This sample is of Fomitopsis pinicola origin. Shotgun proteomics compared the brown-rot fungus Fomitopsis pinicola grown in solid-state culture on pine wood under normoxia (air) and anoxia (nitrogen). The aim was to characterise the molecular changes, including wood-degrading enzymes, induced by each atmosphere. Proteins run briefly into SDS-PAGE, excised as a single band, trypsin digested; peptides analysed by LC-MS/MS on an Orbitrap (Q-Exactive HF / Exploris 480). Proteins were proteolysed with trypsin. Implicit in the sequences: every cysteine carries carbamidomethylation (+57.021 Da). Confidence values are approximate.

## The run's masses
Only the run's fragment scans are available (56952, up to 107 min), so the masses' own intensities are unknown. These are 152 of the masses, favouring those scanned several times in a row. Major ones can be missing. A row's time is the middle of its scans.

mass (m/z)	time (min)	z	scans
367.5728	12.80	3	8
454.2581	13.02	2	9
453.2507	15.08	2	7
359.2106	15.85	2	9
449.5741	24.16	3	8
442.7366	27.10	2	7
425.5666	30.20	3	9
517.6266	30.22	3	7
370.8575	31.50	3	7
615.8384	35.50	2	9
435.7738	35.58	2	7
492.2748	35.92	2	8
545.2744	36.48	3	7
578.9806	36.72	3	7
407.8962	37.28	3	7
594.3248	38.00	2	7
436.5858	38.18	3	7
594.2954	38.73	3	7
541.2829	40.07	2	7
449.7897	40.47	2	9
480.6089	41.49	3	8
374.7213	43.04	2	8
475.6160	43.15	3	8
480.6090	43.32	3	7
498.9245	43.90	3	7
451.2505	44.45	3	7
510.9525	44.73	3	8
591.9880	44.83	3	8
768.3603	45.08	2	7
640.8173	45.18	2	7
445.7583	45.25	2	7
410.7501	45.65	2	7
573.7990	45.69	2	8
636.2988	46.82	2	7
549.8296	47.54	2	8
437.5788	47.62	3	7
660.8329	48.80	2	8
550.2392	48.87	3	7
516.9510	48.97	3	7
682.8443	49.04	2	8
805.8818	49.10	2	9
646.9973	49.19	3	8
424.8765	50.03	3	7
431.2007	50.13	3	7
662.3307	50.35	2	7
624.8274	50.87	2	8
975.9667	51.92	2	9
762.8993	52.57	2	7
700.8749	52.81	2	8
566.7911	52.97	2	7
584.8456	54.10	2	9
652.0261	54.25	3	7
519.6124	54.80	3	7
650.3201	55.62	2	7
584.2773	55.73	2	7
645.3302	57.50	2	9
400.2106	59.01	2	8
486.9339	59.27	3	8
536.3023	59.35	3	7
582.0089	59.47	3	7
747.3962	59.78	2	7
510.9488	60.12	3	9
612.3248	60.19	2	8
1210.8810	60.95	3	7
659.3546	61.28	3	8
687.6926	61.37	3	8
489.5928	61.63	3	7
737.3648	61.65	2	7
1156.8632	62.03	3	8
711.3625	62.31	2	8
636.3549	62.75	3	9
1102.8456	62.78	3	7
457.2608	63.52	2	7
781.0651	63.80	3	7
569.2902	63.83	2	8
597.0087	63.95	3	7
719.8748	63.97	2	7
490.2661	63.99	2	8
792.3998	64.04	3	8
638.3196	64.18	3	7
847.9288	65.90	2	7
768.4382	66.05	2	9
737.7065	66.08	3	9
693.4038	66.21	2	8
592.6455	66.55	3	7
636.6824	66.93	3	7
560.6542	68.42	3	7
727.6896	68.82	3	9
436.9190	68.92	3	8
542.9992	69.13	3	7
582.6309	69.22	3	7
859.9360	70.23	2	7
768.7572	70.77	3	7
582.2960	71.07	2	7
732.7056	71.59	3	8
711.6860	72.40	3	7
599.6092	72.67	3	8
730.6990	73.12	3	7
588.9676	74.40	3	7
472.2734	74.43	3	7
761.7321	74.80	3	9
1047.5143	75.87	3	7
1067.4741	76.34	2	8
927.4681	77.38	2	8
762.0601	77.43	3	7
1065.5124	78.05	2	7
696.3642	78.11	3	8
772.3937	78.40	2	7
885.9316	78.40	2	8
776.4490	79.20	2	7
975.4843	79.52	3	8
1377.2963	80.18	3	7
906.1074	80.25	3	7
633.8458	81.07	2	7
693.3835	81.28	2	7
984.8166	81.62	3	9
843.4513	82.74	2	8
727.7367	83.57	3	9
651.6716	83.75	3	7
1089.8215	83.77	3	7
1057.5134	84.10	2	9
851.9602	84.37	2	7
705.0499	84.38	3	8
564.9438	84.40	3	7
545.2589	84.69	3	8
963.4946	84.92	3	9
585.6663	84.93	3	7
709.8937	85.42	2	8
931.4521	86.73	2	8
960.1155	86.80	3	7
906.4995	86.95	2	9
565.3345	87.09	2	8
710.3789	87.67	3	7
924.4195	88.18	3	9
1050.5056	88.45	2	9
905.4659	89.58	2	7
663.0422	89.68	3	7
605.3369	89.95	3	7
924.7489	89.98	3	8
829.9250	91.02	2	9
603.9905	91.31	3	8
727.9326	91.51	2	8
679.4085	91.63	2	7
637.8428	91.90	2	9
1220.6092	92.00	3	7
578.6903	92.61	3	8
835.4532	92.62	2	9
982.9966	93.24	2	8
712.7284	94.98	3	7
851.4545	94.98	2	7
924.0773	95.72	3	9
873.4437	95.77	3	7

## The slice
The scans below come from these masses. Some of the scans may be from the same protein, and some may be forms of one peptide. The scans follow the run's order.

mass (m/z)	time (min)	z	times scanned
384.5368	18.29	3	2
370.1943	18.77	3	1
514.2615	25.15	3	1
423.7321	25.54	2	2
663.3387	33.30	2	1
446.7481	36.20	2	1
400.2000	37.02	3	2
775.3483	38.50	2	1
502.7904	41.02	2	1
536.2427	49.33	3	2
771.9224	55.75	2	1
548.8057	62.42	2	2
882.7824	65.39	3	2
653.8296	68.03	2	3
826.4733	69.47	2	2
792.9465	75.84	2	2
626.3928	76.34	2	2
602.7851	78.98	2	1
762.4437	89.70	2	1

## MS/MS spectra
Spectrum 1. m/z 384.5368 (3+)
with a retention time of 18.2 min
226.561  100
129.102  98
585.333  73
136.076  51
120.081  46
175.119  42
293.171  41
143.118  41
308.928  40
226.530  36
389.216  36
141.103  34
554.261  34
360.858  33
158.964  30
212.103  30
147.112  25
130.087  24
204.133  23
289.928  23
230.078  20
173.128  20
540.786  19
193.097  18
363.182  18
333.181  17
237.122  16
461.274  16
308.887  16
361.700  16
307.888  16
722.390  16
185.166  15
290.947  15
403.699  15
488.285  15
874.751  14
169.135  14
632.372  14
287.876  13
Proposed sequence: APNFHPVNAGK, probability 99%
From: Oxidative stress survival Svf1-like protein (FOMPIDRAFT_96051, S8G5T7, Fomitopsis schrenkii)
Marked peaks: 120.08: imm(F) | 129.10: y1-H2O | 130.09: y1-NH3 | 141.10: a2 | 147.11: y1 | 204.13: y2 | 293.17: y6²⁺ | 360.86: y10³⁺ | 361.70: y7²⁺ | 389.22: y4 | 488.29: y5 | 540.79: y10²⁺ | 585.33: y6 | 722.39: y7

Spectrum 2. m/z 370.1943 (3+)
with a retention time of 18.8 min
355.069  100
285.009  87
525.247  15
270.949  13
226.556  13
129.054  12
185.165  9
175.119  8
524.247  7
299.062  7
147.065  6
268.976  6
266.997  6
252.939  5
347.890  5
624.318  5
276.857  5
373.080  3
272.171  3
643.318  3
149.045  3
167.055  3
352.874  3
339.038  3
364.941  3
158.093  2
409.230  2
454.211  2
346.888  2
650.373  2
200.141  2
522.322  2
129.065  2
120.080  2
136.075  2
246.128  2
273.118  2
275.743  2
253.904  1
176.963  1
Proposed sequence: NACLQIHPR, probability 90%
From: General negative regulator of transcription subunit 1 (FOMPIDRAFT_1059574, S8EB64, Fomitopsis schrenkii)
Marked peaks: 158.09: a2 | 175.12: y1 | 272.17: y2 | 409.23: y3 | 650.37: y5

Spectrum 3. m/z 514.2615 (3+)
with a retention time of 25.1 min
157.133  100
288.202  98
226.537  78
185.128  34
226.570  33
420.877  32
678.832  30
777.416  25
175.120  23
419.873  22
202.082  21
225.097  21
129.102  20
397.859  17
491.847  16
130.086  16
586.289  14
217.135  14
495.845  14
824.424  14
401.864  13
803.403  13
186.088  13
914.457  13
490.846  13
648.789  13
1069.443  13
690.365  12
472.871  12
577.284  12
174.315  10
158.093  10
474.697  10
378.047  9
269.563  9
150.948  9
Proposed sequence: AIANAGEHSSSIDLR, probability 99%
From: General negative regulator of transcription subunit 1 (FOMPIDRAFT_1059574, S8EB64, Fomitopsis schrenkii)
Marked peaks: 157.13: a2 | 158.09: y1-NH3 | 175.12: y1 | 185.13: b2 | 186.09: internal AN | 225.10: internal HS | 288.20: y2 | 577.28: y11-H2O²⁺ | 586.29: y11²⁺ | 678.83: y13²⁺ | 690.37: y6 | 777.42: y7 | 914.46: y8

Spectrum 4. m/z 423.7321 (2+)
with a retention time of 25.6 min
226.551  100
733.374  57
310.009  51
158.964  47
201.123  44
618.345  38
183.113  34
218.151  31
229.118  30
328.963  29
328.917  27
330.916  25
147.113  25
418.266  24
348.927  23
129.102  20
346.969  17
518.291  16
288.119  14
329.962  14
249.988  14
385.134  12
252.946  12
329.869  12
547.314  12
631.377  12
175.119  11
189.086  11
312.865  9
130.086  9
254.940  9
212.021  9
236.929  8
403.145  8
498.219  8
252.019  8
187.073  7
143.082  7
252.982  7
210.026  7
Proposed sequence: LDAESIAK, probability 99%
From: Short-chain dehydrogenase/reductase SDR (DAEQUDRAFT_730177, A0A165N3U2, Daedalea quercina)
Marked peaks: 129.10: y1-H2O | 130.09: y1-NH3 | 147.11: y1 | 201.12: a2 | 218.15: y2 | 229.12: b2 | 288.12: internal AES | 403.15: internal DAES | 418.27: y4 | 498.22: b5-H2O | 547.31: y5 | 618.35: y6 | 733.37: y7

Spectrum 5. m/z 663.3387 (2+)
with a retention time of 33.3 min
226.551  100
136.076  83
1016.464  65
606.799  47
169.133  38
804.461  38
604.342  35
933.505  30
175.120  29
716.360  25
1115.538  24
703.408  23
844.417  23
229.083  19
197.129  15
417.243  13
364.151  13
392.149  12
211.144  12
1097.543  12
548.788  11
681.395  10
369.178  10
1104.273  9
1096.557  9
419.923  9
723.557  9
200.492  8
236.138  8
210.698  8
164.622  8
Proposed sequence: IPVGDQPSDIER, probability 99%
From: Dynamin protein dnm1 (DAEQUDRAFT_670973, A0A165PVC1, Daedalea quercina)
Marked peaks: 175.12: y1 | 211.14: b2 | 369.18: internal PVGD | 417.24: y3 | 606.80: y11²⁺ | 716.36: y6 | 844.42: y7 | 1016.46: y9 | 1115.54: y10

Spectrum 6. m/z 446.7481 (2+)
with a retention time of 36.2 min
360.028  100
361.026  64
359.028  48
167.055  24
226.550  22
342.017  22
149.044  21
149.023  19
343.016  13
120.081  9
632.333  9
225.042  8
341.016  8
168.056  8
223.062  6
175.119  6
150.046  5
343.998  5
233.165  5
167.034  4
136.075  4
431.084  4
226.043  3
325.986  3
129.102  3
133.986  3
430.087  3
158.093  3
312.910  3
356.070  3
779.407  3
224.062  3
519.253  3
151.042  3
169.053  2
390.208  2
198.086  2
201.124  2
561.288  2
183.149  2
Proposed sequence: LFLESQR, probability 90%
From: SET domain-containing protein (FOMPIDRAFT_1025568, S8DRW4, Fomitopsis schrenkii)
Marked peaks: 120.08: imm(F) | 158.09: y1-NH3 | 175.12: y1 | 233.17: a2 | 390.21: y3 | 519.25: y4 | 632.33: y5 | 779.41: y6

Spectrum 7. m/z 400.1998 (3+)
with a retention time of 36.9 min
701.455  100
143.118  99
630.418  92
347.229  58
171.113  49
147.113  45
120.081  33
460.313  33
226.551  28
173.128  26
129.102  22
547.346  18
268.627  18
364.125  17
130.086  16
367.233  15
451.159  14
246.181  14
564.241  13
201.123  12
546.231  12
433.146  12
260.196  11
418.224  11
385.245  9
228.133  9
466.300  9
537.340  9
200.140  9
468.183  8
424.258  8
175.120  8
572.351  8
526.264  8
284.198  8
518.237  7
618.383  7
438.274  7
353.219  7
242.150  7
Proposed sequence: FTDFDEIRR, probability 55% or MSNDYQLSIK, probability 20%
From: Dynamin protein dnm1 (DAEQUDRAFT_670973, A0A165PVC1, Daedalea quercina), if the peptide is right
Marked peaks (first sequence): 120.08: imm(F) | 175.12: y1 | 418.22: y6²⁺ | 526.26: y8²⁺
Probably mixed in: VAGILTVK (2+), giving 147.11: y1 | 171.11: b2 | 228.13: b3 | 246.18: y2 | 347.23: y3 | 460.31: y4 | 630.42: y6 | 701.46: y7

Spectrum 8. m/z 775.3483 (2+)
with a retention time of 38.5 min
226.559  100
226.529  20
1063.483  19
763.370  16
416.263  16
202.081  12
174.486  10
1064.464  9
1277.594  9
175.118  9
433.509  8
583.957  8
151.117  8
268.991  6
Proposed sequence: SNADVDANPDAAFSR, probability 90%
From: Pkinase-domain-containing protein (FOMPIDRAFT_1136959, S8DNV3, Fomitopsis schrenkii)
Marked peaks: 175.12: y1 | 202.08: b2 | 763.37: y7 | 1063.48: y10 | 1277.59: y12

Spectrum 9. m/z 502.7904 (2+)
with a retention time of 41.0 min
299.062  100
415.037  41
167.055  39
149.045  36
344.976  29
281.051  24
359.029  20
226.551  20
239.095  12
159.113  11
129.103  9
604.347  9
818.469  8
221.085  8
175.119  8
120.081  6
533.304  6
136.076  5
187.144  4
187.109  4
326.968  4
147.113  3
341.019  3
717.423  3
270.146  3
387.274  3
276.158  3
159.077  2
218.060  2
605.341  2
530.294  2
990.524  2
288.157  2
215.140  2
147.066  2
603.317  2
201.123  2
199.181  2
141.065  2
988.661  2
Proposed sequence: SVTIAGISTR, probability 90%
From: General negative regulator of transcription subunit 1 (FOMPIDRAFT_1059574, S8EB64, Fomitopsis schrenkii)
Marked peaks: 159.11: a2 | 175.12: y1 | 187.11: b2 | 270.15: b3-H2O | 288.16: b3 | 533.30: y5 | 604.35: y6 | 717.42: y7 | 818.47: y8

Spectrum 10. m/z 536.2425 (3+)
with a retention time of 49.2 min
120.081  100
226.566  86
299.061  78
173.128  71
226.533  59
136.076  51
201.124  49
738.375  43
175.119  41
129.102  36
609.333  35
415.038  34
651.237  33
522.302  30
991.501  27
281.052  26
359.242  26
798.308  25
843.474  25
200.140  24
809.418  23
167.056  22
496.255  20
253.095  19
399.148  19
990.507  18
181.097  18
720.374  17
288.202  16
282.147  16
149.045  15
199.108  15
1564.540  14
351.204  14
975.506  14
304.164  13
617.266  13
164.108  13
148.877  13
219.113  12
Proposed sequence: DHPGDEFAESYAIR, probability 99%
From: Oxidative stress survival Svf1-like protein (FOMPIDRAFT_96051, S8G5T7, Fomitopsis schrenkii)
Marked peaks: 120.08: imm(F) | 136.08: imm(Y) | 175.12: y1 | 253.10: b2 | 288.20: y2 | 359.24: y3 | 522.30: y4 | 609.33: y5 | 651.24: b6 | 720.37: y6-H2O | 738.38: y6 | 798.31: b7 | 809.42: y7

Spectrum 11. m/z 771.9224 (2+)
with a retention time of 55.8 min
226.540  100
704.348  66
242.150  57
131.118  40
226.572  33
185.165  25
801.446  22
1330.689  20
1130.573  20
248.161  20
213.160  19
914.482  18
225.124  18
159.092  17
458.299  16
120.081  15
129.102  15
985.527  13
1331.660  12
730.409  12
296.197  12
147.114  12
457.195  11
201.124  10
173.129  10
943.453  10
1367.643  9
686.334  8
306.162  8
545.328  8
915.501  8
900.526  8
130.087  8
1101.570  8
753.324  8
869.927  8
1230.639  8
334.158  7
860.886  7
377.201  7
Proposed sequence: IVTVDDVANASPTIK, probability 99%
From: General negative regulator of transcription subunit 1 (FOMPIDRAFT_1059574, S8EB64, Fomitopsis schrenkii)
Marked peaks: 129.10: y1-H2O | 130.09: y1-NH3 | 147.11: y1 | 185.17: a2 | 213.16: b2 | 296.20: b3-H2O | 458.30: y4 | 545.33: y5 | 730.41: y7 | 801.45: y8 | 900.53: y9 | 1130.57: y11 | 1330.69: y13
Probably mixed in: LQWFASQNTHNAPIPTEETK (3+), giving 242.15: b2 | 248.16: y2 | 377.20: y3 | 704.35: y6 | 914.48: y8 | 985.53: y9

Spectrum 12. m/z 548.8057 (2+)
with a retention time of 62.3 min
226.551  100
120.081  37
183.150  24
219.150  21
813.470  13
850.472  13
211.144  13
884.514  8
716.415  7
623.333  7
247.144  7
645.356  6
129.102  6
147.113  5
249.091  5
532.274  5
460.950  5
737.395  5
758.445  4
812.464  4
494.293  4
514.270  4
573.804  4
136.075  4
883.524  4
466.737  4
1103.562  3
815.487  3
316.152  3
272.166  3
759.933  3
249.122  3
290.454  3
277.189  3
Proposed sequence: FVLNETFVK, probability 99%
From: General negative regulator of transcription subunit 1 (FOMPIDRAFT_1059574, S8EB64, Fomitopsis schrenkii)
Marked peaks: 120.08: imm(F) | 129.10: y1-H2O | 147.11: y1 | 219.15: a2 | 247.14: b2 | 494.29: y4 | 623.33: y5 | 737.40: y6 | 850.47: y7

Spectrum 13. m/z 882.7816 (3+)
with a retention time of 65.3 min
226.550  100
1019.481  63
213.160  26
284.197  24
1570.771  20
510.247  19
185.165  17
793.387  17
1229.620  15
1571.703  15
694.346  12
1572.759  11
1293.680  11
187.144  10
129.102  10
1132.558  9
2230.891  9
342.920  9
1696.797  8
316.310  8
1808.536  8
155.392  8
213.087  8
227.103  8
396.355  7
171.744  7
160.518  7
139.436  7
Proposed sequence: LVAVTAETKYPDEPLPETAEVMSR, probability 90%
From: Oxidative stress survival Svf1-like protein (FOMPIDRAFT_96051, S8G5T7, Fomitopsis schrenkii)
Marked peaks: 185.17: a2 | 213.09: internal PD | 213.16: b2 | 227.10: internal EP | 284.20: b3 | 510.25: y9²⁺ | 793.39: y7 | 1019.48: y9 | 1132.56: y10 | 1229.62: y11

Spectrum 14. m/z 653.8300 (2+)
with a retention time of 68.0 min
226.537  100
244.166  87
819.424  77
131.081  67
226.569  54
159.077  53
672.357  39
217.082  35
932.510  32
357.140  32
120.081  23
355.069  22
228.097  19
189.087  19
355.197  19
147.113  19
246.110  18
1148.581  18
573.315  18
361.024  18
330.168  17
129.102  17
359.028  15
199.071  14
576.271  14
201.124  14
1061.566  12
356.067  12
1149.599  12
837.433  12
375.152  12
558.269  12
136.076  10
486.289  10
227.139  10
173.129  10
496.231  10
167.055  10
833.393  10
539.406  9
Proposed sequence: SASELFGELEPK, probability 99%
From: Oxidative stress survival Svf1-like protein (FOMPIDRAFT_96051, S8G5T7, Fomitopsis schrenkii)
Marked peaks: 120.08: imm(F) | 129.10: y1-H2O | 131.08: a2 | 147.11: y1 | 159.08: b2 | 189.09: internal SE-CO | 199.07: internal SE-H2O | 217.08: internal SE | 227.14: y2-NH3 | 228.10: b3-H2O | 244.17: y2 | 246.11: b3 | 330.17: internal SEL | 355.20: y3-H2O | 357.14: b4-H2O | 375.15: b4 | 486.29: y4 | 672.36: y6 | 819.42: y7 | 932.51: y8 | 1061.57: y9 | 1148.58: y10

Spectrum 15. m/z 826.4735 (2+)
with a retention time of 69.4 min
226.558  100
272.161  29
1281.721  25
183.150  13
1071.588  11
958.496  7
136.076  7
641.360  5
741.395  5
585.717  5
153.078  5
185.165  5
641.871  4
Proposed sequence: TGLVPILQQDQQLAK, probability 90%
From: General negative regulator of transcription subunit 1 (FOMPIDRAFT_1059574, S8EB64, Fomitopsis schrenkii)
Marked peaks: 272.16: b3 | 641.36: y11²⁺ | 958.50: y8 | 1071.59: y9 | 1281.72: y11

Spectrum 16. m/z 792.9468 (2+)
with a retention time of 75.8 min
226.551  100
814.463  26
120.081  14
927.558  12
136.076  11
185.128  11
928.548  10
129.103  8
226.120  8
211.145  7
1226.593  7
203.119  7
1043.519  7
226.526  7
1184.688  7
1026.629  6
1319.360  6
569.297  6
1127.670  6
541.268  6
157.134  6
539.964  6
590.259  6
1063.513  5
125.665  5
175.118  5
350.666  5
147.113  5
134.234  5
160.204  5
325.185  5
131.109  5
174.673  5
Proposed sequence: LASEGTVLPDVGSLVK, probability 90%
From: General negative regulator of transcription subunit 1 (FOMPIDRAFT_1059574, S8EB64, Fomitopsis schrenkii)
Marked peaks: 129.10: y1-H2O | 147.11: y1 | 157.13: a2 | 185.13: b2 | 541.27: b6-H2O | 569.30: internal PDVGSL | 814.46: y8 | 927.56: y9 | 1026.63: y10 | 1127.67: y11 | 1184.69: y12

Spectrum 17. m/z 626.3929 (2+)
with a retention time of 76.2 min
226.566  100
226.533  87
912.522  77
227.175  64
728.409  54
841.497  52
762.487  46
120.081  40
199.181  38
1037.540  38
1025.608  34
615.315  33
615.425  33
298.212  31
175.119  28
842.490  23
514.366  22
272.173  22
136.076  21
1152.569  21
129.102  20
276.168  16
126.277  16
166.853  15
Proposed sequence: LLIAILQNTPR, probability 99%
From: General negative regulator of transcription subunit 1 (FOMPIDRAFT_1059574, S8EB64, Fomitopsis schrenkii)
Marked peaks: 175.12: y1 | 199.18: a2 | 227.18: b2 | 272.17: y2 | 298.21: internal LIA | 615.32: y5 | 728.41: y6 | 841.50: y7 | 912.52: y8 | 1025.61: y9

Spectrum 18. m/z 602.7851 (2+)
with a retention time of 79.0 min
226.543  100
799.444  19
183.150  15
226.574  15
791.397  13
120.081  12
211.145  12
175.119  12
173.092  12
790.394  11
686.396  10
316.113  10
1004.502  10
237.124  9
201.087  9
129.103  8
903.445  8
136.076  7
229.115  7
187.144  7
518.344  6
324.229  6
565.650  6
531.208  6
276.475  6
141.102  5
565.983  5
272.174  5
Proposed sequence: AEDVSSFFFR, probability 65%
From: General negative regulator of transcription subunit 1 (FOMPIDRAFT_1059574, S8EB64, Fomitopsis schrenkii), if the peptide is right
Marked peaks: 120.08: imm(F) | 173.09: a2 | 175.12: y1 | 201.09: b2 | 316.11: b3 | 790.39: y6 | 1004.50: y8

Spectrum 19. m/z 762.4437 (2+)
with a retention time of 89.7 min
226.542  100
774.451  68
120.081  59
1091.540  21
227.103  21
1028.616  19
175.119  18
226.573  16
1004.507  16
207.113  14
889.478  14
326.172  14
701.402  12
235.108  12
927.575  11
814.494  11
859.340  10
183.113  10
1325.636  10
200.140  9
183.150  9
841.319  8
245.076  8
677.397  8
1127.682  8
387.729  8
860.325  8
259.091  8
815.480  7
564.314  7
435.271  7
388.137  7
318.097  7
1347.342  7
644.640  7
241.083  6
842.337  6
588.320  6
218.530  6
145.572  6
Proposed sequence: VAPEVTLLLENVAR, probability 99%
From: General negative regulator of transcription subunit 1 (FOMPIDRAFT_1059574, S8EB64, Fomitopsis schrenkii)
Marked peaks: 175.12: y1 | 588.32: y5 | 677.40: y12²⁺ | 701.40: y6 | 814.49: y7 | 927.58: y8 | 1028.62: y9 | 1127.68: y10

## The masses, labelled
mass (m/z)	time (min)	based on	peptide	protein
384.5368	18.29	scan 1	APNFHPVNAGK	Oxidative stress survival Svf1-like protein (S8G5T7)
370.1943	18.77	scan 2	NACLQIHPR	General negative regulator of transcription subunit 1 (S8EB64)
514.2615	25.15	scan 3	AIANAGEHSSSIDLR	General negative regulator of transcription subunit 1 (S8EB64)
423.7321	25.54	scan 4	LDAESIAK	Short-chain dehydrogenase/reductase SDR (A0A165N3U2)
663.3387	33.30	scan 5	IPVGDQPSDIER	Dynamin protein dnm1 (A0A165PVC1)
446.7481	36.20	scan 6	LFLESQR	SET domain-containing protein (S8DRW4)
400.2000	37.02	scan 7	FTDFDEIRR (uncertain)	Dynamin protein dnm1 (A0A165PVC1), if the peptide is right
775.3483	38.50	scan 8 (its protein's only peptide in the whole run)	SNADVDANPDAAFSR	Pkinase-domain-containing protein (S8DNV3) (rests on one peptide)
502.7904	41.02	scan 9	SVTIAGISTR	General negative regulator of transcription subunit 1 (S8EB64)
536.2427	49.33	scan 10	DHPGDEFAESYAIR	Oxidative stress survival Svf1-like protein (S8G5T7)
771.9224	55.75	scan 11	IVTVDDVANASPTIK	General negative regulator of transcription subunit 1 (S8EB64)
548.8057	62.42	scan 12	FVLNETFVK	General negative regulator of transcription subunit 1 (S8EB64)
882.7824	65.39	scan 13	LVAVTAETKYPDEPLPETAEVMSR	Oxidative stress survival Svf1-like protein (S8G5T7)
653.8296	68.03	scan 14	SASELFGELEPK	Oxidative stress survival Svf1-like protein (S8G5T7)
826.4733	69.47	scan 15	TGLVPILQQDQQLAK	General negative regulator of transcription subunit 1 (S8EB64)
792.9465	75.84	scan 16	LASEGTVLPDVGSLVK	General negative regulator of transcription subunit 1 (S8EB64)
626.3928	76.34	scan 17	LLIAILQNTPR	General negative regulator of transcription subunit 1 (S8EB64)
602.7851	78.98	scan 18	AEDVSSFFFR (uncertain)	General negative regulator of transcription subunit 1 (S8EB64), if the peptide is right
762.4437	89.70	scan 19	VAPEVTLLLENVAR	General negative regulator of transcription subunit 1 (S8EB64)

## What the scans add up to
- Scans 1, 10, 13 and 14: 4 peptides of Oxidative stress survival Svf1-like protein (FOMPIDRAFT_96051, S8G5T7, Fomitopsis schrenkii). These scans cover residues 16-38, 128-141 and 281-304 of its 425 residues.
- Scans 2, 3, 9, 11, 12, 15, 16, 17 and 19: 9 peptides of General negative regulator of transcription subunit 1 (FOMPIDRAFT_1059574, S8EB64, Fomitopsis schrenkii). These scans cover residues 289-304, 337-347, 392-406, 639-647, 818-832, 933-941, 1176-1185, 1520-1534 and 2112-2125 of its 2130 residues. Scan 18 may belong here too.